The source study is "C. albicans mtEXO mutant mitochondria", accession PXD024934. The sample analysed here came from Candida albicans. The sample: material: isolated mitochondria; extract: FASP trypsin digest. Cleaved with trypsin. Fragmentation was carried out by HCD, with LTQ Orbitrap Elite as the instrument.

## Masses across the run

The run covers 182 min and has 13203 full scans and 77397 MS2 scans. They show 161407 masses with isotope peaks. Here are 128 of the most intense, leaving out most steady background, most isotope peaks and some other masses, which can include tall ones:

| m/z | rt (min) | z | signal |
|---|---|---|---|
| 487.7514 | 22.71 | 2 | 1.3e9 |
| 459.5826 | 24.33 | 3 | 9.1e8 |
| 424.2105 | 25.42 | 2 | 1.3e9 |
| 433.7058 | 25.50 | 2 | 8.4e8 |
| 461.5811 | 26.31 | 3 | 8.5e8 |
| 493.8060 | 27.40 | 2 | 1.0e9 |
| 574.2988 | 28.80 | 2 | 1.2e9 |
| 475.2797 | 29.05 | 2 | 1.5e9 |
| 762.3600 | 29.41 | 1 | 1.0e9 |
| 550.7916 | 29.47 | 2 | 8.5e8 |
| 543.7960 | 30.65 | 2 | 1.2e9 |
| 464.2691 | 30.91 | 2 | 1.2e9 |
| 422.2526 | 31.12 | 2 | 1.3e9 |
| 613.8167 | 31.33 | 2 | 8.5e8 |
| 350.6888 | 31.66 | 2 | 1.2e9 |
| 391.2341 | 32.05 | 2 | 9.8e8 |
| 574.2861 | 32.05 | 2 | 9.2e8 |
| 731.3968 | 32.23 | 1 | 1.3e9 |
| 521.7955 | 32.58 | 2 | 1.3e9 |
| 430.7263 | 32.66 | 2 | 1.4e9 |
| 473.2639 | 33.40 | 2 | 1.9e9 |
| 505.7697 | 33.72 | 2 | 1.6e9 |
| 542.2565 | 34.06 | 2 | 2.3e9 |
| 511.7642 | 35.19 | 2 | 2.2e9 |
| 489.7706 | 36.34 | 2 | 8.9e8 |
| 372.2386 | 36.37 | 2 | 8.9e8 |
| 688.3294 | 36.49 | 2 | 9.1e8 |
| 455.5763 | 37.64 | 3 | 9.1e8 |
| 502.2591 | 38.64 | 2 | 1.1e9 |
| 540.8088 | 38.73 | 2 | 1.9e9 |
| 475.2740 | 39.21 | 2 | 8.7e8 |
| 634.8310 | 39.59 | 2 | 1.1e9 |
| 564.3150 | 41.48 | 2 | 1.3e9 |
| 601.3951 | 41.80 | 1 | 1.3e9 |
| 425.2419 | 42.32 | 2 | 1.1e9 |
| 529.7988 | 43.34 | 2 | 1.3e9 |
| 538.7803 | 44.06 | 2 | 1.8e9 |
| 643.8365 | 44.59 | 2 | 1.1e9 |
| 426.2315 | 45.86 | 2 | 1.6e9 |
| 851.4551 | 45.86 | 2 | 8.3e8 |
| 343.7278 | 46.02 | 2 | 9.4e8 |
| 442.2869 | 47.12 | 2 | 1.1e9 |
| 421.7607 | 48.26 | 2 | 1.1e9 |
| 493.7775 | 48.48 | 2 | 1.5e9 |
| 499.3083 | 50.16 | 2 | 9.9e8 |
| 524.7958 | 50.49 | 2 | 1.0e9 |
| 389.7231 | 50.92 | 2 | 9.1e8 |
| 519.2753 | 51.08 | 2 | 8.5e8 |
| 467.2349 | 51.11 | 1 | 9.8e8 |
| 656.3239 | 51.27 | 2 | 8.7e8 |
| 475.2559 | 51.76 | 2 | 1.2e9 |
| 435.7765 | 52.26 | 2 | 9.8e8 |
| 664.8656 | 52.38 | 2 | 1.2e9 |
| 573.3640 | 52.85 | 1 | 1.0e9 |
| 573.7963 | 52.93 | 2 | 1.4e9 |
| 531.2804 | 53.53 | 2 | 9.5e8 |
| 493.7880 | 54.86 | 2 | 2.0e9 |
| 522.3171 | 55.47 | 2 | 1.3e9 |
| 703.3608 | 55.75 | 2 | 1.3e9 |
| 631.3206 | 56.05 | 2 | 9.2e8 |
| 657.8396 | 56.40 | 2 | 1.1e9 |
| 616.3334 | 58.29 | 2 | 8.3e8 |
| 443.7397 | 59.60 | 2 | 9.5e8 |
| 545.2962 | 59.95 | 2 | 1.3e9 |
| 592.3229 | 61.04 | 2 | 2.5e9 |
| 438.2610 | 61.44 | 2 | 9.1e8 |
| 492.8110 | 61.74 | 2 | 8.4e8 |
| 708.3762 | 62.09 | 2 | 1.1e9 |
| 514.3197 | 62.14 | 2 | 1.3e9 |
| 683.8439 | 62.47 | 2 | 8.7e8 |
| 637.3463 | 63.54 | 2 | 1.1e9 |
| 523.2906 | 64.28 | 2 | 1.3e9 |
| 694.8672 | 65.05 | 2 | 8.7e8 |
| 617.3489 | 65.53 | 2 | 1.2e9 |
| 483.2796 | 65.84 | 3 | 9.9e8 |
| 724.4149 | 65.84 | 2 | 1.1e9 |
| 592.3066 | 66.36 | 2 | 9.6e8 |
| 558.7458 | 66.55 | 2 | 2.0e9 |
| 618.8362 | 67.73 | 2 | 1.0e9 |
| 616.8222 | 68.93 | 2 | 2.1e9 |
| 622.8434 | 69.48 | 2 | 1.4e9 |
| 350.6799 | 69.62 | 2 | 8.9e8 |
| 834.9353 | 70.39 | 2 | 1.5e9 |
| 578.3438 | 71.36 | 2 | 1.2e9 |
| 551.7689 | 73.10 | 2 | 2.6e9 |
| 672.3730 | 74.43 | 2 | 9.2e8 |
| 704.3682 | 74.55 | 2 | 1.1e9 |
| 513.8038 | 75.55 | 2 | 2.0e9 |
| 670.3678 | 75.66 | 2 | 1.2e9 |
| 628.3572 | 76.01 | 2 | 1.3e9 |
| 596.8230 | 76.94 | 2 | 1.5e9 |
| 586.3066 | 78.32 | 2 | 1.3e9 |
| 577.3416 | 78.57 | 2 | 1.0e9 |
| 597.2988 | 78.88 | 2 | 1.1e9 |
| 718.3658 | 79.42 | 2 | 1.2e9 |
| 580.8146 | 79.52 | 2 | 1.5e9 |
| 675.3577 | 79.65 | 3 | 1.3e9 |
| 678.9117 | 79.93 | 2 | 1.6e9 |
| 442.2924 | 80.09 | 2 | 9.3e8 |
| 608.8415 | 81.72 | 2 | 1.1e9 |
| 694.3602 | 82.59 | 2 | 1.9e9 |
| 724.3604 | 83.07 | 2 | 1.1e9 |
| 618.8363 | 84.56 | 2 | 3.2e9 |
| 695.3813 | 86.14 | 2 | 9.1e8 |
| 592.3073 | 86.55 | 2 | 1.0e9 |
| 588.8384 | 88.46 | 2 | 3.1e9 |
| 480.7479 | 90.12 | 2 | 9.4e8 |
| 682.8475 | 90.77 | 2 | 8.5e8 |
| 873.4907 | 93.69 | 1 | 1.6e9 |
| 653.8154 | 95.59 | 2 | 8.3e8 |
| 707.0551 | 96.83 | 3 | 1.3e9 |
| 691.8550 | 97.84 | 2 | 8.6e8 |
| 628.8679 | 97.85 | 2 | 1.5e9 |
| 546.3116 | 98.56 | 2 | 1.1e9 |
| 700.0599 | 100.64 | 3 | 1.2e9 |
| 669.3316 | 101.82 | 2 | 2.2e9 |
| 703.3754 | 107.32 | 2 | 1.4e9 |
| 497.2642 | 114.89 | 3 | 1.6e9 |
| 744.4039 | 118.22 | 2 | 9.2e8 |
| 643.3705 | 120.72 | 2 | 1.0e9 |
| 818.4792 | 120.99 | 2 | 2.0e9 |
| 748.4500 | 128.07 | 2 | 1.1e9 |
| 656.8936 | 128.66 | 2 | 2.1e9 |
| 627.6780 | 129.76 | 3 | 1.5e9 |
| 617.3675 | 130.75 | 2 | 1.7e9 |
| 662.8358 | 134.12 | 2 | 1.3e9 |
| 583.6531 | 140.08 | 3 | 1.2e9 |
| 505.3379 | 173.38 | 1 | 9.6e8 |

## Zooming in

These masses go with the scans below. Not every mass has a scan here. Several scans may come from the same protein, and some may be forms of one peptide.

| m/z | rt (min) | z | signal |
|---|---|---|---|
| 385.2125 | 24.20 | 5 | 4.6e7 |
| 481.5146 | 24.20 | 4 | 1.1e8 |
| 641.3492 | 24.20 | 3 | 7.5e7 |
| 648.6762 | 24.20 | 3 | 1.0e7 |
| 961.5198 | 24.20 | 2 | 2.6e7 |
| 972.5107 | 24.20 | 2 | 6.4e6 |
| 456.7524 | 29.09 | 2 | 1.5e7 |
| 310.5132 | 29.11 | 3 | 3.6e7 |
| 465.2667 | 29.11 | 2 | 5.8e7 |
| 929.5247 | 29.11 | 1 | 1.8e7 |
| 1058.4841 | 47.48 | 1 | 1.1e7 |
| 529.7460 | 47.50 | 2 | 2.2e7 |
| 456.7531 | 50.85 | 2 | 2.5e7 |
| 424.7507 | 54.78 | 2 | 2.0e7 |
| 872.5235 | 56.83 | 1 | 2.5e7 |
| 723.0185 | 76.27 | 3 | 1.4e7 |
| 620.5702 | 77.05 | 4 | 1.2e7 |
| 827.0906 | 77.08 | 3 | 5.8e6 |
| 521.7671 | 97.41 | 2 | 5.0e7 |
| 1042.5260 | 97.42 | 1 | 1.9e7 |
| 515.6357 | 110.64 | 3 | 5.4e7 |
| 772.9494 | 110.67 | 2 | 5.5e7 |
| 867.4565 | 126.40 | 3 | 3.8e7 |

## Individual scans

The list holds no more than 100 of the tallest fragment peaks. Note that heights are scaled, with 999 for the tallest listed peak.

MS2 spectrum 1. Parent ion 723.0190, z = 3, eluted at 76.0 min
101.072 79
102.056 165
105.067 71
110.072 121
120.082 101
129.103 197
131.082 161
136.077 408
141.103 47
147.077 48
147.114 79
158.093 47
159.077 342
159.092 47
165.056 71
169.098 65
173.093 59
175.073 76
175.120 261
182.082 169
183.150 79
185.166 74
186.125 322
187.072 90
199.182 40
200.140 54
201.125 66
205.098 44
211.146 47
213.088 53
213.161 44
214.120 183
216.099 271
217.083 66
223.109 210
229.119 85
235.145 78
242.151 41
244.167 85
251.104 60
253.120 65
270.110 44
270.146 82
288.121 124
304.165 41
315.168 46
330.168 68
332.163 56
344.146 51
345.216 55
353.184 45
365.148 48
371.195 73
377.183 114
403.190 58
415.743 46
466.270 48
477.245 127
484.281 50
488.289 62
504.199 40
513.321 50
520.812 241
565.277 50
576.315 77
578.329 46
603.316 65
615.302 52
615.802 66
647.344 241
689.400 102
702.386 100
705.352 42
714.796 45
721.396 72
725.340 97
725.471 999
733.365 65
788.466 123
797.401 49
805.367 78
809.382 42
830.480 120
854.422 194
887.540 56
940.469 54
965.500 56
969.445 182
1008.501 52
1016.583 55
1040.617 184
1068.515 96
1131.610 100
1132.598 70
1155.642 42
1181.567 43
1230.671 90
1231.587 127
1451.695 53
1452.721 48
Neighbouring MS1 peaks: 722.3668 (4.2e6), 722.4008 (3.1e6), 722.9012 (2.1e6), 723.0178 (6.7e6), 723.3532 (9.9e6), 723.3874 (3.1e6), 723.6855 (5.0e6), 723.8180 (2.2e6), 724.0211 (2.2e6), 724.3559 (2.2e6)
What each peak is:
* 182.082 = y1 +Y
* 253.120 = y2 +A
* 647.344 = y6
* 1008.501 = y9 +SHH
* 1451.695 = y13
* 940.469 = y17²⁺
* 159.077 = b2 +TG
* 288.121 = b3 +E
* 504.199 = b5 +TD
* 809.382 = b15²⁺
* 270.110 = b3-H2O
* 131.082 = a2
* 101.072 = imm Q
* 102.056 = imm E
* 110.072 = imm H
* 136.077 = imm Y
Suggested sequence: TGETDLVSEQVSHHPPVTAY
Reliability: 90%
Protein: Oxysterol-binding protein (OSH4, A0A1D8PHG1)

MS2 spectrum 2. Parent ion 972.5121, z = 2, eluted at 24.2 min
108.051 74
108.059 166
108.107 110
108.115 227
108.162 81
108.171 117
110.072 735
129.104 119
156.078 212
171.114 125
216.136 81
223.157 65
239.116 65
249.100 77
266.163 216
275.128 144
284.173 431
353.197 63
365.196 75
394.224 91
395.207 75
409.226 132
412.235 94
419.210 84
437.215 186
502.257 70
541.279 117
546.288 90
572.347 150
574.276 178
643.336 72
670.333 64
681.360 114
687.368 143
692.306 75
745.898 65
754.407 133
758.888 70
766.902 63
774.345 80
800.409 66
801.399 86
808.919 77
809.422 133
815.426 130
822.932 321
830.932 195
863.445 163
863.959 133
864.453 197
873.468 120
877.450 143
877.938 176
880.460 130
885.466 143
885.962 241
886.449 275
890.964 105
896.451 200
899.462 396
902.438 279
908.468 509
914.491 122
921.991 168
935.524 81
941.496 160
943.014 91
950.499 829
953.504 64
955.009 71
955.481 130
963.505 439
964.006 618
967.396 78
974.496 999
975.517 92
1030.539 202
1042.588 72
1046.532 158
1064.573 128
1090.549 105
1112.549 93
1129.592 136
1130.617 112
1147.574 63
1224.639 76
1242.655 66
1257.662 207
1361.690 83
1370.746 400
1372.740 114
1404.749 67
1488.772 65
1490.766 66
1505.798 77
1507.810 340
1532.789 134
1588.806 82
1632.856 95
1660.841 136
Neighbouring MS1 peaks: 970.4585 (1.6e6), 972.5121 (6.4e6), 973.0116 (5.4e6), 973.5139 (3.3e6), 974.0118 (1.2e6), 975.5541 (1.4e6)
What each peak is:
* 284.173 = y2 +HK
* 412.235 = y3 +Q
* 541.279 = y4 +E
* 692.306 = y5 +E(na)
* 902.438 = y7 +PI
* 1030.539 = y8 +K
* 1129.592 = y9 +V
* 1257.662 = y10 +Q
* 1370.746 = y11 +L
* 1507.810 = y12 +H
* 754.407 = y12²⁺
* 822.932 = y13²⁺ +H
* 873.468 = y14²⁺ +T
* 921.991 = y15²⁺ +P
* 437.215 = b4
* 574.276 = b5 +H
* 687.368 = b6 +L
* 815.426 = b7 +Q
* 914.491 = b8 +V
* 1042.588 = b9 +K
* 1532.789 = b13
* 766.902 = b13²⁺
* 1660.841 = b14 +Q
* 830.932 = b14²⁺
* 899.462 = b15²⁺ +H
* 129.104 = y1-H2O
* 266.163 = y2-H2O
* 394.224 = y3-H2O
* 395.207 = y3-NH3
* 1490.766 = y12-NH3
* 745.898 = y12-NH3²⁺
* 864.453 = y14-H2O²⁺
* 419.210 = b4-H2O
* 890.964 = b15-NH3²⁺
* 171.114 = a2
* 409.226 = a4
* 1632.856 = a14
* 963.505 = prec-H2O²⁺
* 964.006 = prec-NH3²⁺
* 239.116 = int(TH)
* 275.128 = int(HH)
* 110.072 = imm H
Suggested sequence: TPTHHLQVKPIEEQHK plus a sodium ion in place of a proton (+21.982 Da), site not determined
Reliability: 90%
Protein: Oxysterol-binding protein (OSH4, A0A1D8PHG1)

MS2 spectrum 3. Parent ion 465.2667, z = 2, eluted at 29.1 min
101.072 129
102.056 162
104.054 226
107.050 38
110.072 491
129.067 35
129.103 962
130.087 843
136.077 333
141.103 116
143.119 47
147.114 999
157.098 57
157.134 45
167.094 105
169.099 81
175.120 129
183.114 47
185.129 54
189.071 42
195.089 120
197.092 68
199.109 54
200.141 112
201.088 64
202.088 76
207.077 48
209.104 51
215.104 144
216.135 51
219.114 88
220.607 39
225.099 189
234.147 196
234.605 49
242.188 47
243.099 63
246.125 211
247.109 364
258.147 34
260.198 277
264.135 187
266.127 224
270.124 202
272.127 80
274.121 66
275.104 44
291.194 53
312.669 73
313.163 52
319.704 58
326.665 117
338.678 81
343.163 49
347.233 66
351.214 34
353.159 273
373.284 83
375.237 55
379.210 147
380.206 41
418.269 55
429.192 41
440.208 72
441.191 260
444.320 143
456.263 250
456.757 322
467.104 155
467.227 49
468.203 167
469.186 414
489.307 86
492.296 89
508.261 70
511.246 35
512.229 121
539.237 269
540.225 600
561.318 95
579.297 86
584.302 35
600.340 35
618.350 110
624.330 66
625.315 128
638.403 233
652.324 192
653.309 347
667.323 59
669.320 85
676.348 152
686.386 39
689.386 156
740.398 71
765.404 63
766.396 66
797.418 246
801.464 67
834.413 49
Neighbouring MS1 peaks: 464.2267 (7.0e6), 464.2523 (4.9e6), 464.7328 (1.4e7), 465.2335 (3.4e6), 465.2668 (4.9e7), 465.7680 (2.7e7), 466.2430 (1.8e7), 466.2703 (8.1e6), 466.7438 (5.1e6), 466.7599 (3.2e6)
What each peak is:
* 147.114 = y1 +K
* 260.198 = y2 +L
* 373.284 = y3 +L
* 444.320 = y4 +A
* 291.194 = y5²⁺ +H
* 638.403 = y6 +G
* 319.704 = y6²⁺
* 801.464 = y7 +Y
* 129.103 = y1-H2O
* 130.087 = y1-NH3
* 242.188 = y2-H2O
* 274.121 = b2-H2O
* 275.104 = b2-NH3
* 468.203 = b4-H2O
* 469.186 = b4-NH3
* 234.605 = b4-H2O²⁺
* 539.237 = b5-H2O
* 540.225 = b5-NH3
* 270.124 = b5-H2O²⁺
* 652.324 = b6-H2O
* 653.309 = b6-NH3
* 326.665 = b6-H2O²⁺
* 765.404 = b7-H2O
* 766.396 = b7-NH3
* 101.072 = a1
* 264.135 = a2
* 456.263 = prec-H2O²⁺
* 456.757 = prec-NH3²⁺
* 157.134 = int(AL-CO)
* 167.094 = int(GH-CO)
* 185.129 = int(AL)
* 195.089 = int(GH)
* 209.104 = int(HA)
* 266.127 = int(GHA)
* 379.210 = int(GHAL)
* 429.192 = int(YGHA)
* 110.072 = imm H
* 136.077 = imm Y
Suggested sequence: QYGHALLK
Reliability: 99%
Protein: Oxysterol-binding protein (OSH4, A0A1D8PHG1)

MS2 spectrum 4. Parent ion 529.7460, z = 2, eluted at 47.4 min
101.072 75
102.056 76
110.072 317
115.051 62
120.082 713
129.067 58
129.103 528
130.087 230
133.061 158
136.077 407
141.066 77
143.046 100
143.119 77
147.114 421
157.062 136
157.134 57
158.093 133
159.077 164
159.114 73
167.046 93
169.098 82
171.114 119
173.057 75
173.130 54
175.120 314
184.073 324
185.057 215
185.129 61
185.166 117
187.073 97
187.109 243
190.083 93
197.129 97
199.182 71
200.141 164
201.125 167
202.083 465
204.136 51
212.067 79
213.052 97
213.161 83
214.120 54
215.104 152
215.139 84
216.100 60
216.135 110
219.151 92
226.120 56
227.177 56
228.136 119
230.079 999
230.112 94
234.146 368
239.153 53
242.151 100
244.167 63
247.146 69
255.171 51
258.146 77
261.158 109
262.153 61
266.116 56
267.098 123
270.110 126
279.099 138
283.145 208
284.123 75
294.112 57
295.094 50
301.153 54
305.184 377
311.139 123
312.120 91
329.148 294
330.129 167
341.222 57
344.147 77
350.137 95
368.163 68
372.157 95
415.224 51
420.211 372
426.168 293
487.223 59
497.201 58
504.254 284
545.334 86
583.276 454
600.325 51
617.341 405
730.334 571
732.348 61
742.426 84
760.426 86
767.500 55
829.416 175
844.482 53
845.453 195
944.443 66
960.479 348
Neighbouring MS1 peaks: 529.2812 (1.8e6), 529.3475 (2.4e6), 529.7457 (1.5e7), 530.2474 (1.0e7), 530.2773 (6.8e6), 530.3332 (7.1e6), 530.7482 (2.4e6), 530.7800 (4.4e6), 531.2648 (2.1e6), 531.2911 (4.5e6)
What each peak is:
* 147.114 = y1 +K
* 234.146 = y2 +S
* 305.184 = y3 +A
* 420.211 = y4 +D
* 583.276 = y5 +Y
* 829.416 = y7 +VF
* 944.443 = y8 +D
* 230.079 = b2 +ND
* 329.148 = b3 +V
* 129.103 = y1-H2O
* 130.087 = y1-NH3
* 216.135 = y2-H2O
* 212.067 = b2-H2O
* 213.052 = b2-NH3
* 311.139 = b3-H2O
* 312.120 = b3-NH3
* 202.083 = a2
* 301.153 = a3
* 141.066 = int(AS-H2O)
* 159.077 = int(AS)
* 187.073 = int(DA)
* 187.109 = int(DV-CO)
* 215.104 = int(DV)
* 219.151 = int(VF-CO)
* 247.146 = int(VF)
* 279.099 = int(YD)
* 350.137 = int(YDA)
* 426.168 = int(FYD)
* 120.082 = imm F
* 136.077 = imm Y
Suggested sequence: NDVFYDASK
Reliability: 99%
Protein: Oxysterol-binding protein (OSH4, A0A1D8PHG1)

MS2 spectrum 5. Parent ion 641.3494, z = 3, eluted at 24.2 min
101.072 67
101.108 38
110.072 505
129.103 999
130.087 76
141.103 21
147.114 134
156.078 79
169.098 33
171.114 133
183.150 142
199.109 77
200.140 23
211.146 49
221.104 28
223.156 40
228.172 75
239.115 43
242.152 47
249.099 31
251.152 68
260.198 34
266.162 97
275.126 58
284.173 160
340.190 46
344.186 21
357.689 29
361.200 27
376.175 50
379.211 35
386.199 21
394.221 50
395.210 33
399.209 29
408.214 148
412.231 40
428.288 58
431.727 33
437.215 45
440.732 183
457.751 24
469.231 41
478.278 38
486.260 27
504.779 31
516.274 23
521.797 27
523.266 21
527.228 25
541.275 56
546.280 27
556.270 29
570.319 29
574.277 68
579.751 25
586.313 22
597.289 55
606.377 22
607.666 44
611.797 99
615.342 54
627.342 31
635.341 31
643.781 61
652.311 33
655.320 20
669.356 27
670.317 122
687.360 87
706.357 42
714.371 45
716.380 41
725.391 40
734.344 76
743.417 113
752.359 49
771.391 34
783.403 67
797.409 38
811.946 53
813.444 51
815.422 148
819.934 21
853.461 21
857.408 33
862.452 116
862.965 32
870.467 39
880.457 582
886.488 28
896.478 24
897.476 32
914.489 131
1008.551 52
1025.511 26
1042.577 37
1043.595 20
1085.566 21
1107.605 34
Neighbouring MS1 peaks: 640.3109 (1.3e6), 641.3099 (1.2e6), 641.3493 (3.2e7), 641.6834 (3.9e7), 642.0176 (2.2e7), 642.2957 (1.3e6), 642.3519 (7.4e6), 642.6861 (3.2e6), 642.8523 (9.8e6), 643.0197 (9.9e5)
Relative to scan 2, the neutral mass is about 21.98 Da lighter. The peaks in common include that scan's b5, b6, b7, b8, b9, y2, y3 and y4. Shifted by that mass, divided by the ion's charge: that scan's b14²⁺ to 819.934, y5 to 670.317, y7 to 880.457, y8 to 1008.551, y12²⁺ to 743.417.
What each peak is:
* 147.114 = y1 +K
* 284.173 = y2 +H
* 412.231 = y3 +Q
* 541.275 = y4 +E
* 670.317 = y5 +E
* 783.403 = y6 +I
* 880.457 = y7 +P
* 440.732 = y7²⁺
* 1008.551 = y8 +K
* 504.779 = y8²⁺
* 743.417 = y12²⁺
* 811.946 = y13²⁺ +H
* 607.666 = y15³⁺ +PT
* 199.109 = b2 +TP
* 437.215 = b4 +TH
* 574.277 = b5 +H
* 687.360 = b6 +L
* 344.186 = b6²⁺
* 815.422 = b7 +Q
* 408.214 = b7²⁺
* 914.489 = b8 +V
* 457.751 = b8²⁺
* 1042.577 = b9 +K
* 521.797 = b9²⁺
* 570.319 = b10²⁺ +P
* 819.934 = b14²⁺
* 129.103 = y1-H2O
* 130.087 = y1-NH3
* 266.162 = y2-H2O
* 394.221 = y3-H2O
* 395.210 = y3-NH3
* 523.266 = y4-H2O
* 652.311 = y5-H2O
* 431.727 = y7-H2O²⁺
* 853.461 = y14-H2O²⁺
* 556.270 = b5-H2O
* 669.356 = b6-H2O
* 797.409 = b7-H2O
* 399.209 = b7-H2O²⁺
* 896.478 = b8-H2O
* 171.114 = a2
* 546.280 = a5
* 886.488 = a8
* 635.341 = prec-H2O³⁺
* 183.150 = int(PI-CO)
* 211.146 = int(PI)
* 221.104 = int(TH-H2O)
* 223.156 = int(HL-CO)
* 228.172 = int(VK)
* 239.115 = int(TH)
* 242.152 = int(LQ)
* 251.152 = int(HL)
* 275.126 = int(HH)
* 340.190 = int(PIE)
* 376.175 = int(THH)
* 379.211 = int(HLQ)
* 469.231 = int(PIEE)
* 478.278 = int(HLQV)
* 516.274 = int(HHLQ)
* 586.313 = int(PTHHL)
* 597.289 = int(PIEEQ)
* 714.371 = int(PTHHLQ)
* 101.072 = imm Q
* 101.108 = imm K
* 110.072 = imm H
Suggested sequence: TPTHHLQVKPIEEQHK
Reliability: 99%
Protein: Oxysterol-binding protein (OSH4, A0A1D8PHG1)

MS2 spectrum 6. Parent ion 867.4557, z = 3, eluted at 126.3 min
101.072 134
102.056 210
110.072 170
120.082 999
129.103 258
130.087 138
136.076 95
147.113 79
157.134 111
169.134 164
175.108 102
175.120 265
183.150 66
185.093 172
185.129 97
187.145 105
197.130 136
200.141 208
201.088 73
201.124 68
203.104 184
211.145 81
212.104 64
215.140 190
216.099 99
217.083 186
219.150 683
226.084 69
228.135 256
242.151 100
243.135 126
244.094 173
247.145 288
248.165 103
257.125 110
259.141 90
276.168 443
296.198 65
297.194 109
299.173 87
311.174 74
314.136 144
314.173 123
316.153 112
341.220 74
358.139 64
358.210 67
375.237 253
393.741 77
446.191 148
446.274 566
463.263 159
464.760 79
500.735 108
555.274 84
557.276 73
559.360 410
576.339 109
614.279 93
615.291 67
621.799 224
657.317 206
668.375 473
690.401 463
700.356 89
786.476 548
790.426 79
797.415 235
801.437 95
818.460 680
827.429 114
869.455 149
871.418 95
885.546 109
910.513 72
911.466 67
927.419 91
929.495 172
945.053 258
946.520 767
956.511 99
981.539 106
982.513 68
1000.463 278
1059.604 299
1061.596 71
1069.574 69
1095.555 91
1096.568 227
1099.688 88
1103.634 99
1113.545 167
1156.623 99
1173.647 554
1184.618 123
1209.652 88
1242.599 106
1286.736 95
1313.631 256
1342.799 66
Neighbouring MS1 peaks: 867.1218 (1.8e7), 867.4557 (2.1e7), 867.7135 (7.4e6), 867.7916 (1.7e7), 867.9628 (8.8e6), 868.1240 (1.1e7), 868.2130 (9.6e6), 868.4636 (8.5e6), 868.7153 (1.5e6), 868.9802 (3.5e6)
What each peak is:
* 175.120 = y1 +R
* 276.168 = y2 +T
* 375.237 = y3 +V
* 446.274 = y4 +A
* 559.360 = y5 +I
* 690.401 = y6 +M
* 818.460 = y7 +Q
* 946.520 = y8 +Q
* 1059.604 = y9 +L
* 1173.647 = y10 +N
* 1286.736 = y11 +I
* 929.495 = y16²⁺
* 203.104 = b2 +TT
* 446.191 = b4 +EN
* 614.279 = b6 +PA
* 871.418 = b8 +KE
* 1000.463 = b9 +E
* 500.735 = b9²⁺
* 1113.545 = b10 +I
* 557.276 = b10²⁺
* 1242.599 = b11 +E
* 621.799 = b11²⁺
* 1313.631 = b12 +A
* 657.317 = b12²⁺
* 827.429 = b15²⁺ +INL
* 259.141 = y2-NH3
* 358.210 = y3-NH3
* 801.437 = y7-NH3
* 464.760 = y8-H2O²⁺
* 1156.623 = y10-NH3
* 185.093 = b2-H2O
* 314.136 = b3-H2O
* 175.108 = a2
* 157.134 = int(AI-CO)
* 185.129 = int(AI)
* 200.141 = int(AK)
* 201.088 = int(EA)
* 201.124 = int(VT)
* 212.104 = int(NP)
* 215.140 = int(EI-CO)
* 216.099 = int(EN-CO)
* 226.084 = int(EN-H2O)
* 228.135 = int(IN)
* 242.151 = int(LQ)
* 243.135 = int(EI)
* 244.094 = int(EN)
* 257.125 = int(QQ)
* 297.194 = int(PAK)
* 299.173 = int(AIN)
* 314.173 = int(IEA)
* 341.220 = int(INL)
* 101.072 = imm Q
* 102.056 = imm E
Suggested sequence: TTENPAKEEIEAINLQQMIAVTR picked at isotope +1
Reliability: 99%
Protein: Oxysterol-binding protein (OSH4, A0A1D8PHG1)

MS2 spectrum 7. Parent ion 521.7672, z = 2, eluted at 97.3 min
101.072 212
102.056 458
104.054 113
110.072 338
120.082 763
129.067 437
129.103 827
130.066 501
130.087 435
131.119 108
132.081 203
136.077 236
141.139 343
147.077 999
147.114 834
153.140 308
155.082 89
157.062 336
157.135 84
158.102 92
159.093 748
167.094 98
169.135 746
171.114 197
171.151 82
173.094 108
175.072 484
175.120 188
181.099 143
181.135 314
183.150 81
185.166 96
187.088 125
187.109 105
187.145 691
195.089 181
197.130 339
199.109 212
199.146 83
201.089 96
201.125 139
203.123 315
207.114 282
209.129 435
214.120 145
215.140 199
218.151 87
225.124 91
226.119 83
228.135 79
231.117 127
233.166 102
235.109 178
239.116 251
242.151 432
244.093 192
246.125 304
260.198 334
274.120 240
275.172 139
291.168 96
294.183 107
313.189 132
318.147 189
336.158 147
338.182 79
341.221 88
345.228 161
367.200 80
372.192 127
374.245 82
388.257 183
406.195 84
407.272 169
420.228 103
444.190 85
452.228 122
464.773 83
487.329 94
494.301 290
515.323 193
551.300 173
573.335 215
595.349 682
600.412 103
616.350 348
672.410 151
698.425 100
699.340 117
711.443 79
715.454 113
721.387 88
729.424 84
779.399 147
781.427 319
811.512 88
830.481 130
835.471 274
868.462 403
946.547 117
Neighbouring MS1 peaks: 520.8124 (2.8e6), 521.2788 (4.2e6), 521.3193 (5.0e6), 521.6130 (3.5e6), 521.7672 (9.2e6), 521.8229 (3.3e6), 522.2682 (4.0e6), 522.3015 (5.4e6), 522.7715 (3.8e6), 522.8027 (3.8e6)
What each peak is:
* 147.114 = y1 +K
* 260.198 = y2 +L
* 407.272 = y3 +F
* 494.301 = y4 +S
* 595.349 = y5 +T
* 781.427 = y6 +W
* 868.462 = y7 +S
* 175.072 = b2 +SS
* 129.103 = y1-H2O
* 130.087 = y1-NH3
* 157.062 = b2-H2O
* 244.093 = b3-H2O
* 147.077 = a2
* 318.147 = int(TSF-H2O)
* 336.158 = int(TSF)
* 120.082 = imm F
* 159.093 = imm W
Suggested sequence: SSSWTSFLK
Reliability: 99%
Protein: Oxysterol-binding protein (OSH4, A0A1D8PHG1)

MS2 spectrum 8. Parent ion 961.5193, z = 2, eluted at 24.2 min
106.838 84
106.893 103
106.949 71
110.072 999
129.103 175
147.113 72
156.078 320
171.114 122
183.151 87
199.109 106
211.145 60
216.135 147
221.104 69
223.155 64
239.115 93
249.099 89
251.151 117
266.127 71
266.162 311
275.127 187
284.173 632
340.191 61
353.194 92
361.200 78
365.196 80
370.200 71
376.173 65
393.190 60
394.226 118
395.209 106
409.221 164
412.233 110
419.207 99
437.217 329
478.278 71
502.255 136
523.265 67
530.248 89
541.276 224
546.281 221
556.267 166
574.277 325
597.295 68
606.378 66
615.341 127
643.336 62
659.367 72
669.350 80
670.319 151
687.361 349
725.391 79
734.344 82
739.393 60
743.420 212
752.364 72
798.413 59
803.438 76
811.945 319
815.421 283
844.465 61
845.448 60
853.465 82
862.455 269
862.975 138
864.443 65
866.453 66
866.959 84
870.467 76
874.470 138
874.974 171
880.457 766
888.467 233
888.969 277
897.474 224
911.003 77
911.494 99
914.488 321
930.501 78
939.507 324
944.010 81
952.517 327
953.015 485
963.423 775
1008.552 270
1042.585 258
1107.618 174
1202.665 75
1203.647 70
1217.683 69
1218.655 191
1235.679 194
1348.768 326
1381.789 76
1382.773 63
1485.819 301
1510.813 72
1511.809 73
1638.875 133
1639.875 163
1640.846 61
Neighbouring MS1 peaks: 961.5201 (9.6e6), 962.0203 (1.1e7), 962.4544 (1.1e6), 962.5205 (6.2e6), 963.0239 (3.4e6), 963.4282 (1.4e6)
Same neutral mass as scan 5, at another charge and at about the same time. Recurring here: scan 5's y2, y3, y4, y5, y7, y8, y12²⁺ and y13²⁺.
What each peak is:
* 147.113 = y1 +K
* 284.173 = y2 +H
* 412.233 = y3 +Q
* 541.276 = y4 +E
* 670.319 = y5 +E
* 880.457 = y7 +PI
* 1008.552 = y8 +K
* 1107.618 = y9 +V
* 1235.679 = y10 +Q
* 1348.768 = y11 +L
* 1485.819 = y12 +H
* 743.420 = y12²⁺
* 811.945 = y13²⁺ +H
* 911.003 = y15²⁺ +PT
* 199.109 = b2 +TP
* 437.217 = b4 +TH
* 574.277 = b5 +H
* 687.361 = b6 +L
* 815.421 = b7 +Q
* 914.488 = b8 +V
* 1042.585 = b9 +K
* 1510.813 = b13
* 1638.875 = b14 +Q
* 888.467 = b15²⁺ +H
* 129.103 = y1-H2O
* 266.162 = y2-H2O
* 395.209 = y3-NH3
* 523.265 = y4-H2O
* 1218.655 = y10-NH3
* 803.438 = y13-NH3²⁺
* 853.465 = y14-H2O²⁺
* 419.207 = b4-H2O
* 556.267 = b5-H2O
* 669.350 = b6-H2O
* 171.114 = a2
* 409.221 = a4
* 546.281 = a5
* 659.367 = a6
* 952.517 = prec-H2O²⁺
* 953.015 = prec-NH3²⁺
* 183.151 = int(PI-CO)
* 211.145 = int(PI)
* 221.104 = int(TH-H2O)
* 223.155 = int(HL-CO)
* 239.115 = int(TH)
* 251.151 = int(HL)
* 266.127 = int(QH)
* 275.127 = int(HH)
* 340.191 = int(PIE)
* 376.173 = int(THH)
* 478.278 = int(HLQV)
* 597.295 = int(PIEEQ)
* 110.072 = imm H
* 888.969 = b15²⁺ M+1
* 1511.809 = b13 M+1
* 1639.875 = b14 M+1
Suggested sequence: TPTHHLQVKPIEEQHK
Reliability: 99%
Protein: Oxysterol-binding protein (OSH4, A0A1D8PHG1)

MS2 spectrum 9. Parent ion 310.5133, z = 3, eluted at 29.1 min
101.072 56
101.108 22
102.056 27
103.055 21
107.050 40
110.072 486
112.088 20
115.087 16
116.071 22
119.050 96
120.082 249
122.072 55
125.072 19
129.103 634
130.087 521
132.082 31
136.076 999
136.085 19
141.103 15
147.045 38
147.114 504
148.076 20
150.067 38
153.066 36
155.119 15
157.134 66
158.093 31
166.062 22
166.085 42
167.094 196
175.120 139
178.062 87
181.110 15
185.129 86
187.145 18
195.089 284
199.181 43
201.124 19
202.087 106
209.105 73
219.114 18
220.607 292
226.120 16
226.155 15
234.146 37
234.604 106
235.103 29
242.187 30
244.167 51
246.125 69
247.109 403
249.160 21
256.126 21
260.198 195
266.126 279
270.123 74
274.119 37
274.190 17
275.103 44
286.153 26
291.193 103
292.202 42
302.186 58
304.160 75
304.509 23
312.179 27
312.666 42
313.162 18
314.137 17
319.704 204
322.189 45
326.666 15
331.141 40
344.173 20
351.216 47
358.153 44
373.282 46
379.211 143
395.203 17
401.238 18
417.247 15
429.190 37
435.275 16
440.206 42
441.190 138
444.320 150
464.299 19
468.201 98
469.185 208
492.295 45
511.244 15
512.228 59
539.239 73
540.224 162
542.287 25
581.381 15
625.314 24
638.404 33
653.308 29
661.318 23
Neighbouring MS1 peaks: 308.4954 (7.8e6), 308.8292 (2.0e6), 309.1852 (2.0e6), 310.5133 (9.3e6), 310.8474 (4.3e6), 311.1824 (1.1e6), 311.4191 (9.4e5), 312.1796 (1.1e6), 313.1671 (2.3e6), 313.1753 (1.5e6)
The same neutral mass as scan 3, at another charge and at about the same time. Shared peaks include scan 3's y1, y2, y3, y4, y5²⁺, y6 and y6²⁺.
What each peak is:
* 147.114 = y1 +K
* 260.198 = y2 +L
* 373.282 = y3 +L
* 187.145 = y3²⁺
* 444.320 = y4 +A
* 581.381 = y5 +H
* 291.193 = y5²⁺
* 638.404 = y6 +G
* 319.704 = y6²⁺
* 401.238 = y7²⁺ +Y
* 129.103 = y1-H2O
* 130.087 = y1-NH3
* 242.187 = y2-H2O
* 274.119 = b2-H2O
* 275.103 = b2-NH3
* 331.141 = b3-H2O
* 468.201 = b4-H2O
* 469.185 = b4-NH3
* 234.604 = b4-H2O²⁺
* 539.239 = b5-H2O
* 540.224 = b5-NH3
* 270.123 = b5-H2O²⁺
* 653.308 = b6-NH3
* 326.666 = b6-H2O²⁺
* 101.072 = a1
* 304.509 = prec-H2O³⁺
* 157.134 = int(AL-CO)
* 167.094 = int(GH-CO)
* 181.110 = int(HA-CO)
* 185.129 = int(AL)
* 195.089 = int(GH)
* 209.105 = int(HA)
* 266.126 = int(GHA)
* 322.189 = int(HAL)
* 358.153 = int(YGH)
* 379.211 = int(GHAL)
* 429.190 = int(YGHA)
* 435.275 = int(HALL)
* 101.108 = imm K
* 110.072 = imm H
* 136.076 = imm Y
* 235.103 = b4-H2O²⁺ M+1
Suggested sequence: QYGHALLK
Reliability: 99%
Protein: Oxysterol-binding protein (OSH4, A0A1D8PHG1)

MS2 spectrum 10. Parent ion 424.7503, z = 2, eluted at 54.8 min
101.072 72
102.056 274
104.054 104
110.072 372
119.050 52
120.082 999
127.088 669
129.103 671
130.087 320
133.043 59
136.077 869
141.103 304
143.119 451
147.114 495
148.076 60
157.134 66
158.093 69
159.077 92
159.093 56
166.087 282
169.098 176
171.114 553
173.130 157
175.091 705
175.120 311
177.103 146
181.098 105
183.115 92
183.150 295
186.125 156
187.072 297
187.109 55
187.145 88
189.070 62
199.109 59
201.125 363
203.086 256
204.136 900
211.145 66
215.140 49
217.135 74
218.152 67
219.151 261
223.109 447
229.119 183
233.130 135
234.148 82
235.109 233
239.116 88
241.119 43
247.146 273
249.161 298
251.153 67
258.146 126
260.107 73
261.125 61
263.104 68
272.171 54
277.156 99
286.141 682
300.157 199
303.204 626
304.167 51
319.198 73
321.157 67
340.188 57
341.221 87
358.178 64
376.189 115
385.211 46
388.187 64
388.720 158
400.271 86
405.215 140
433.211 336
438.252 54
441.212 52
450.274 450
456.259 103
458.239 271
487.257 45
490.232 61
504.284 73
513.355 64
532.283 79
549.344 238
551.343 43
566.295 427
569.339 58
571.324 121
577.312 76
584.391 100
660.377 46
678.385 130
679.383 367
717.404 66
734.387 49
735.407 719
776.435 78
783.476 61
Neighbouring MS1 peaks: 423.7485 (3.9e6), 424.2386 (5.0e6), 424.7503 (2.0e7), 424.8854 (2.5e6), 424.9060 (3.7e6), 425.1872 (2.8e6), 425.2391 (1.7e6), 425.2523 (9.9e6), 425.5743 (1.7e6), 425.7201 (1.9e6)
What each peak is:
* 147.114 = y1 +K
* 204.136 = y2 +G
* 303.204 = y3 +V
* 450.274 = y4 +F
* 549.344 = y5 +V
* 678.385 = y6 +E
* 735.407 = y7 +G
* 171.114 = b2 +LG
* 300.157 = b3 +E
* 129.103 = y1-H2O
* 130.087 = y1-NH3
* 186.125 = y2-H2O
* 187.109 = y2-NH3
* 660.377 = y6-H2O
* 717.404 = y7-H2O
* 143.119 = a2
* 286.141 = int(GEV)
* 304.167 = int(FVG)
* 358.178 = int(EVF-H2O)
* 376.189 = int(EVF)
* 433.211 = int(GEVF)
* 102.056 = imm E
* 120.082 = imm F
Suggested sequence: LGEVFVGK
Reliability: 99%
Protein: Oxysterol-binding protein (OSH4, A0A1D8PHG1)

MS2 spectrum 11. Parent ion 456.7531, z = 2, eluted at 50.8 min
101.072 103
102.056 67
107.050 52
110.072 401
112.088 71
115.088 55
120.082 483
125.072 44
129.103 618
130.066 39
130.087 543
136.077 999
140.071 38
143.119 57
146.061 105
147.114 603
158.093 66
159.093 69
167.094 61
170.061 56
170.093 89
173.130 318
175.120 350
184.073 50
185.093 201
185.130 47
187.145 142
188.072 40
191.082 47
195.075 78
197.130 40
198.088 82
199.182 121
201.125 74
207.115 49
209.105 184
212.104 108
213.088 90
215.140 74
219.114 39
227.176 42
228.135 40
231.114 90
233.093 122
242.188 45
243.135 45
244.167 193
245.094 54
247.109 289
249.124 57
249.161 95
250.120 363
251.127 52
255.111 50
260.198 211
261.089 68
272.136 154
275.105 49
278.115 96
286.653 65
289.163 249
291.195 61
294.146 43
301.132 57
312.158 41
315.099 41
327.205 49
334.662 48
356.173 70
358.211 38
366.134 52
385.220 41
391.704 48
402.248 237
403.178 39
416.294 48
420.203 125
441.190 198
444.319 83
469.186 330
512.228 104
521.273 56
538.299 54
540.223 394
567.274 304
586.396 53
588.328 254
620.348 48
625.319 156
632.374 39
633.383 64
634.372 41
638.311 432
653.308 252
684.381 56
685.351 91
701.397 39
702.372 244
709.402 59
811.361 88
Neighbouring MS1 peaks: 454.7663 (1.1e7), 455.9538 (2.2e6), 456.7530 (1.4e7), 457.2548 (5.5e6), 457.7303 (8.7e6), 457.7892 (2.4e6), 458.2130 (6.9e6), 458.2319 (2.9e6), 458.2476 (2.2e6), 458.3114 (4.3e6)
Relative to scan 9, this peptide measures about 17.03 Da lighter. The peaks in common include that scan's y1, y2, y4 and y5²⁺.
What each peak is:
* 147.114 = y1 +K
* 260.198 = y2 +L
* 444.319 = y4 +AL
* 291.195 = y5²⁺ +H
* 275.105 = b2 +(pyro)-QY
* 469.186 = b4 +GH
* 540.223 = b5 +A
* 653.308 = b6 +L
* 129.103 = y1-H2O
* 130.087 = y1-NH3
* 242.188 = y2-H2O
* 315.099 = b3-NH3
* 247.109 = a2
* 441.190 = a4
* 512.228 = a5
* 101.072 = imm Q
* 110.072 = imm H
* 136.077 = imm Y
Suggested sequence: (pyro)-QYGHALLK
Reliability: 99%
Protein: Oxysterol-binding protein (OSH4, A0A1D8PHG1)

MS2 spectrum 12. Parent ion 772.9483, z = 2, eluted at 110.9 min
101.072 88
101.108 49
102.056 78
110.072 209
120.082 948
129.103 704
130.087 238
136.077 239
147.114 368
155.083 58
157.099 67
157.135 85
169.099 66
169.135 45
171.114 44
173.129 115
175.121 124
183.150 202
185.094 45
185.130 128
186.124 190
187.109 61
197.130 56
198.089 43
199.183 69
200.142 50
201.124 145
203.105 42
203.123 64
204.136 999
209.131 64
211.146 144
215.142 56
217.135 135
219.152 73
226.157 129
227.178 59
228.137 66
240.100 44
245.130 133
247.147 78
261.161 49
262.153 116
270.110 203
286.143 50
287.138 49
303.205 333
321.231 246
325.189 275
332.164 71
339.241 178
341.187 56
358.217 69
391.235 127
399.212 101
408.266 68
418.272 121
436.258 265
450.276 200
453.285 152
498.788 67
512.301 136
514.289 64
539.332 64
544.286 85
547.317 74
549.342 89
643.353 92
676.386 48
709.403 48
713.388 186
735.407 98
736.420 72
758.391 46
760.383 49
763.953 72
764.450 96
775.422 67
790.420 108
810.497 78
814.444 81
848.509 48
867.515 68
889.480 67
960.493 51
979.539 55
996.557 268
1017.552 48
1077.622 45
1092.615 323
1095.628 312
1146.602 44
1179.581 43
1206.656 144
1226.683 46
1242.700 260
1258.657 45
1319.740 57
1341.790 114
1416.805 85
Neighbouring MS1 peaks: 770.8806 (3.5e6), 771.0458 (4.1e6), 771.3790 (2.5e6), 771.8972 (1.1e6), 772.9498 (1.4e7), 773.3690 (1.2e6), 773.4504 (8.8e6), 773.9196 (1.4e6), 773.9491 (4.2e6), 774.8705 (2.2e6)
Relative to scan 10, this peptide measures about 696.40 Da heavier. Shared peaks include scan 10's y1, y2, y3, y4, y5 and y7. Shifted by that mass: scan 10's b2 to 867.515 (b8 here), b3 to 996.557 (b9 here).
What each peak is:
* 147.114 = y1 +K
* 204.136 = y2 +G
* 303.205 = y3 +V
* 450.276 = y4 +F
* 549.342 = y5 +V
* 735.407 = y7 +GE
* 1092.615 = y10 +PFL
* 1206.656 = y11 +N
* 1319.740 = y12 +L
* 1416.805 = y13 +P
* 226.157 = b2 +KP
* 339.241 = b3 +L
* 453.285 = b4 +N
* 810.497 = b7 +PFL
* 867.515 = b8 +G
* 996.557 = b9 +E
* 498.788 = b9²⁺
* 1095.628 = b10 +V
* 1242.700 = b11 +F
* 129.103 = y1-H2O
* 130.087 = y1-NH3
* 186.124 = y2-H2O
* 187.109 = y2-NH3
* 209.131 = b2-NH3
* 321.231 = b3-H2O
* 436.258 = b4-NH3
* 979.539 = b9-NH3
* 1077.622 = b10-H2O
* 101.108 = a1
* 763.953 = prec-H2O²⁺
* 157.099 = int(VG)
* 171.114 = int(LG)
* 183.150 = int(PL-CO)
* 200.142 = int(LN-CO)
* 211.146 = int(PL)
* 217.135 = int(PF-CO)
* 219.152 = int(VF-CO)
* 228.137 = int(LN)
* 245.130 = int(PF)
* 247.147 = int(VF)
* 261.161 = int(FL)
* 286.143 = int(GEV)
* 325.189 = int(PLN)
* 358.217 = int(PFL)
* 643.353 = int(PFLGEV)
* 102.056 = imm E
* 120.082 = imm F
* 764.450 = prec-H2O²⁺ M+1
Suggested sequence: KPLNPFLGEVFVGK
Reliability: 99%
Protein: Oxysterol-binding protein (OSH4, A0A1D8PHG1)

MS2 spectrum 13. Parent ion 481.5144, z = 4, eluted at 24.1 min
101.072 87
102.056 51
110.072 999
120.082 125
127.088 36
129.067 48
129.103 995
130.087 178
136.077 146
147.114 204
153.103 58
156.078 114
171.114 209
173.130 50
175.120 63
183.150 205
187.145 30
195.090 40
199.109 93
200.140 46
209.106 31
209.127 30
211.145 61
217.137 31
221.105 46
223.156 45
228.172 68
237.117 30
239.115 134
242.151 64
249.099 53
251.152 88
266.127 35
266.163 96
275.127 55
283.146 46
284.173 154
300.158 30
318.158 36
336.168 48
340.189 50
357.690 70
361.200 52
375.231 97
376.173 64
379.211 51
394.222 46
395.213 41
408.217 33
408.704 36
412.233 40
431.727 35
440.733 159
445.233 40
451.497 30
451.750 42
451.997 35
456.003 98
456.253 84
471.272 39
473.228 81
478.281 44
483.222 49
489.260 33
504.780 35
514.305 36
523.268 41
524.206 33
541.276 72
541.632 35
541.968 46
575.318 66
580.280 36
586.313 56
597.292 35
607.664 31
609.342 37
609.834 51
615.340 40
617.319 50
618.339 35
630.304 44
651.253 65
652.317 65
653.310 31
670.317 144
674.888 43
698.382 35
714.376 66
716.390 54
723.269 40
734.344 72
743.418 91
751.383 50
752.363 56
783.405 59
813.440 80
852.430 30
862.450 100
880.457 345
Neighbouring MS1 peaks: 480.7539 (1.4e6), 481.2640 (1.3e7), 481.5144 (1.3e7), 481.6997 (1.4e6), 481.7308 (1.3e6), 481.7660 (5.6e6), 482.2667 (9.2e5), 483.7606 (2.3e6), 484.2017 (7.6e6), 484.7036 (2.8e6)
What each peak is:
* 147.114 = y1 +K
* 284.173 = y2 +H
* 412.233 = y3 +Q
* 541.276 = y4 +E
* 670.317 = y5 +E
* 783.405 = y6 +I
* 880.457 = y7 +P
* 440.733 = y7²⁺
* 504.780 = y8²⁺ +K
* 618.339 = y10²⁺ +QV
* 674.888 = y11²⁺ +L
* 743.418 = y12²⁺ +H
* 541.632 = y13³⁺ +H
* 575.318 = y14³⁺ +T
* 607.664 = y15³⁺ +P
* 456.003 = y15⁴⁺
* 199.109 = b2 +TP
* 300.158 = b3 +T
* 408.217 = b7²⁺
* 129.103 = y1-H2O
* 130.087 = y1-NH3
* 266.163 = y2-H2O
* 394.222 = y3-H2O
* 523.268 = y4-H2O
* 862.450 = y7-H2O
* 431.727 = y7-H2O²⁺
* 609.342 = y10-H2O²⁺
* 609.834 = y10-NH3²⁺
* 171.114 = a2
* 318.158 = int(PTH-H2O)
* 336.168 = int(PTH)
* 340.189 = int(PIE)
* 376.173 = int(THH)
* 379.211 = int(HLQ)
* 473.228 = int(PTHH)
* 478.281 = int(HLQV)
* 489.260 = int(THHL)
* 586.313 = int(PTHHL)
* 597.292 = int(PIEEQ)
* 714.376 = int(PTHHLQ)
* 101.072 = imm Q
* 102.056 = imm E
* 110.072 = imm H
* 456.253 = y15⁴⁺ M+1
* 541.968 = y13³⁺ M+1
Suggested sequence: TPTHHLQVKPIEEQHK picked at isotope +1
Reliability: 99%
Protein: Oxysterol-binding protein (OSH4, A0A1D8PHG1)

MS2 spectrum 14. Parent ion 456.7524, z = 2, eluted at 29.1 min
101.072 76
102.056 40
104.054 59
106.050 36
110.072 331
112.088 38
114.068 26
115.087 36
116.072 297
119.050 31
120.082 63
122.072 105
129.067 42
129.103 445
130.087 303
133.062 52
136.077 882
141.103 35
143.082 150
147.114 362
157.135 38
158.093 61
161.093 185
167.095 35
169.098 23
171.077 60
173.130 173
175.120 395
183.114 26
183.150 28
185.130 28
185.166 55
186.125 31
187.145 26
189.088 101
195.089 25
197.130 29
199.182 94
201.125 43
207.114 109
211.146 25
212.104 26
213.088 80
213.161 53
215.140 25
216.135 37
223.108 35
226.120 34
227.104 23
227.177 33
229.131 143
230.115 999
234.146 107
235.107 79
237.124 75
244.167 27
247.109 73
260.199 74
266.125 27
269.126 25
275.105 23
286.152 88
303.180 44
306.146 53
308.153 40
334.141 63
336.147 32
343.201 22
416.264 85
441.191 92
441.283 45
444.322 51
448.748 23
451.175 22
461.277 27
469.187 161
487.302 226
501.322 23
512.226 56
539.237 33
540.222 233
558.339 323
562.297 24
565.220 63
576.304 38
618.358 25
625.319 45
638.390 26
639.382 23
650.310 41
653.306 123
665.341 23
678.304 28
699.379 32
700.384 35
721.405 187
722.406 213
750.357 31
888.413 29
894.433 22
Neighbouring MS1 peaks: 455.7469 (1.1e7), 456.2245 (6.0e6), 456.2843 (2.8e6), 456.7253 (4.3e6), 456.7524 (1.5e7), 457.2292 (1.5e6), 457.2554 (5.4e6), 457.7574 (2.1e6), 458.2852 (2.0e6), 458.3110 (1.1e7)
Same precursor as scan 11, but 22 min earlier. The peaks in common include that scan's b2, b4, b5, b6, y1, y2 and y4.
What each peak is:
* 147.114 = y1 +K
* 260.199 = y2 +L
* 444.322 = y4 +AL
* 275.105 = b2 +(pyro)-QY
* 469.187 = b4 +GH
* 540.222 = b5 +A
* 653.306 = b6 +L
* 129.103 = y1-H2O
* 130.087 = y1-NH3
* 451.175 = b4-H2O
* 247.109 = a2
* 441.191 = a4
* 512.226 = a5
* 266.125 = int(GHA)
* 101.072 = imm Q
* 110.072 = imm H
* 136.077 = imm Y
Suggested sequence: (pyro)-QYGHALLK
Reliability: 98%
Protein: Oxysterol-binding protein (OSH4, A0A1D8PHG1)
Another precursor seems to contribute: STYAAIQR (2+, m/z 455.25): y1 175.120, b2 189.088, y2 303.180, y3 416.264, y4 487.302, y5 558.339, y6 721.405

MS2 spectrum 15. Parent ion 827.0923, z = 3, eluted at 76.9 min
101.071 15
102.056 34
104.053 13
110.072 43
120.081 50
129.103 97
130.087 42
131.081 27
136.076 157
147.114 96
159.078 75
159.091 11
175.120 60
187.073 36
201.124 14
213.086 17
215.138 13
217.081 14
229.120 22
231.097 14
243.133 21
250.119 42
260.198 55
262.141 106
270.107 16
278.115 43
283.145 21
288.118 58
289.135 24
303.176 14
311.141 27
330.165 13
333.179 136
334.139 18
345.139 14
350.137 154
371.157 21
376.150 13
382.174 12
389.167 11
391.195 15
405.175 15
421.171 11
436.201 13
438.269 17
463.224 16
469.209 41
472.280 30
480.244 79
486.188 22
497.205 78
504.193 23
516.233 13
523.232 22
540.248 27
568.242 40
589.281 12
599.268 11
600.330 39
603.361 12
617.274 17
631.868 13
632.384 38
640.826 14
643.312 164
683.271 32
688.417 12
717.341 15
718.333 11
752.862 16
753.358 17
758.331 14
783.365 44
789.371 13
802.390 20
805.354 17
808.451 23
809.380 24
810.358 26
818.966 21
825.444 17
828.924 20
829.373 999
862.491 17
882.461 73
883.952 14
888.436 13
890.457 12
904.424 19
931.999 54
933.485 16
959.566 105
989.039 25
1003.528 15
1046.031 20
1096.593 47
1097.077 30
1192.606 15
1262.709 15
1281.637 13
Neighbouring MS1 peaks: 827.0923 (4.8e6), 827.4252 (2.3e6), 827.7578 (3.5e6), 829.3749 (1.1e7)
Against scan 1, this peptide measures about 312.22 Da heavier. Shared peaks include that scan's b2, b3, b5 and b15²⁺. Moved by the same mass: that scan's y6 to 959.566 (y9 here).
What each peak is:
* 147.114 = y1 +K
* 260.198 = y2 +I
* 862.491 = y8
* 959.566 = y9 +P
* 1096.593 = y10 +H
* 882.461 = y16²⁺
* 931.999 = y17²⁺ +V
* 1046.031 = y19²⁺ +DL
* 159.078 = b2 +TG
* 288.118 = b3 +E
* 389.167 = b4 +T
* 504.193 = b5 +D
* 617.274 = b6 +L
* 809.380 = b15²⁺
* 129.103 = y1-H2O
* 130.087 = y1-NH3
* 270.107 = b3-H2O
* 371.157 = b4-H2O
* 486.188 = b5-H2O
* 599.268 = b6-H2O
* 131.081 = a2
* 589.281 = a6
* 330.165 = int(TDL)
* 345.139 = int(SEQ)
* 101.071 = imm Q
* 102.056 = imm E
* 110.072 = imm H
* 136.076 = imm Y
Suggested sequence: TGETDLVSEQVSHHPPVTAYAIK
Reliability: 99%
Protein: Oxysterol-binding protein (OSH4, A0A1D8PHG1)

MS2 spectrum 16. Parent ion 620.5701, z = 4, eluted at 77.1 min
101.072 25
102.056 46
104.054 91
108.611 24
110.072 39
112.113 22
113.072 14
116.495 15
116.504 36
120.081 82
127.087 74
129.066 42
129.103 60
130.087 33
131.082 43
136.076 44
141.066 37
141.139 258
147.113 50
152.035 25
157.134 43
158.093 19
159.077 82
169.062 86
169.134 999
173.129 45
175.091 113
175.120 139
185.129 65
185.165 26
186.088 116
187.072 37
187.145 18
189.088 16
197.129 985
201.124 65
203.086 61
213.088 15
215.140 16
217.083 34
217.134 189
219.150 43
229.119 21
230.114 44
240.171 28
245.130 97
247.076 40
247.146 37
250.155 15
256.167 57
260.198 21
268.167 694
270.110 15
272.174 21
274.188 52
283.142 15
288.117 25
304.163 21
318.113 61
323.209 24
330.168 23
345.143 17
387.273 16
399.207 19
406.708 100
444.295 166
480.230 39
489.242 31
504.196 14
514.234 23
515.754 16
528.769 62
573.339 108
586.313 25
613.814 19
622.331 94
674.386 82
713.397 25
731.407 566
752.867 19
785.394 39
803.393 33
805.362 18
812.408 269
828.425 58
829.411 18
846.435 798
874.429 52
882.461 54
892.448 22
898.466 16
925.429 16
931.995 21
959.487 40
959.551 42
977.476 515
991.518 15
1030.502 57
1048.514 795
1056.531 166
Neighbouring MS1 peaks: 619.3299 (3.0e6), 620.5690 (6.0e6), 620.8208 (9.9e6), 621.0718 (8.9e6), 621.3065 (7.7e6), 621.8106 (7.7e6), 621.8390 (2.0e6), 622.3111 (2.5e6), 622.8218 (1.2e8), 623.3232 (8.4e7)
Same neutral mass as scan 15, in a different charge state and at about the same time. Recurring here: that scan's b2, b3, b5, y1, y2, y9, y16²⁺ and y17²⁺.
What each peak is:
* 147.113 = y1 +K
* 260.198 = y2 +I
* 959.551 = y9
* 882.461 = y16²⁺
* 931.995 = y17²⁺ +V
* 159.077 = b2 +TG
* 288.117 = b3 +E
* 504.196 = b5 +TD
* 129.103 = y1-H2O
* 130.087 = y1-NH3
* 141.066 = b2-H2O
* 270.110 = b3-H2O
* 131.082 = a2
* 101.072 = imm Q
* 102.056 = imm E
* 110.072 = imm H
* 136.076 = imm Y
Suggested sequence: TGETDLVSEQVSHHPPVTAYAIK
Reliability: 90%
Protein: Oxysterol-binding protein (OSH4, A0A1D8PHG1)

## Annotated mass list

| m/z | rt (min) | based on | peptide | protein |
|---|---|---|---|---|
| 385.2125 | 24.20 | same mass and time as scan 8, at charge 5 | TPTHHLQVKPIEEQHK | OSH4 |
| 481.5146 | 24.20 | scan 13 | TPTHHLQVKPIEEQHK picked at isotope +1 | OSH4 |
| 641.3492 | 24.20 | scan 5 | TPTHHLQVKPIEEQHK | OSH4 |
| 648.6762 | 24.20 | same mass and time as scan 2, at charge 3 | TPTHHLQVKPIEEQHK and a sodium ion in place of a proton (+21.982 Da), position not fixed by the fragments | OSH4 |
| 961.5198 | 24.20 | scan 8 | TPTHHLQVKPIEEQHK | OSH4 |
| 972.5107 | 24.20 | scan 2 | TPTHHLQVKPIEEQHK, carrying a sodium ion in place of a proton (+21.982 Da) at an undetermined site | OSH4 |
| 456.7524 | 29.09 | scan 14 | (pyro)-QYGHALLK | OSH4 |
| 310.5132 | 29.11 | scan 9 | QYGHALLK | OSH4 |
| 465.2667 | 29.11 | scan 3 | QYGHALLK | OSH4 |
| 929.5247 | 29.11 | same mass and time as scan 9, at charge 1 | QYGHALLK | OSH4 |
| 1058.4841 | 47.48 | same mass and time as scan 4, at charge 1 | NDVFYDASK | OSH4 |
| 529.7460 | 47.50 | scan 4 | NDVFYDASK | OSH4 |
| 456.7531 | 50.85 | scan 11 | (pyro)-QYGHALLK | OSH4 |
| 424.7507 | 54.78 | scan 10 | LGEVFVGK | OSH4 |
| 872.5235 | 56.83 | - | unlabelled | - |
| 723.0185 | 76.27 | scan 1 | TGETDLVSEQVSHHPPVTAY | OSH4 |
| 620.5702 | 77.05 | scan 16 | TGETDLVSEQVSHHPPVTAYAIK | OSH4 |
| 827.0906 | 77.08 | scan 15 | TGETDLVSEQVSHHPPVTAYAIK | OSH4 |
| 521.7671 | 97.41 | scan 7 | SSSWTSFLK | OSH4 |
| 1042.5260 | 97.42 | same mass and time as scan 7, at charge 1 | SSSWTSFLK | OSH4 |
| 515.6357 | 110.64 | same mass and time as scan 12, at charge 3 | KPLNPFLGEVFVGK | OSH4 |
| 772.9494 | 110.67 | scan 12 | KPLNPFLGEVFVGK | OSH4 |
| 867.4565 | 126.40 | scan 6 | TTENPAKEEIEAINLQQMIAVTR picked at isotope +1 | OSH4 |

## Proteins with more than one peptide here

- Scans 1, 2, 3, 4, 5, 6, 7, 8, 9, 10, 11, 12, 13, 14, 15 and 16: 9 peptides of Oxysterol-binding protein (OSH4, A0A1D8PHG1). These scans cover residues 14-22, 68-90, 112-125, 131-153, 180-187 and 289-313 of its 430 residues.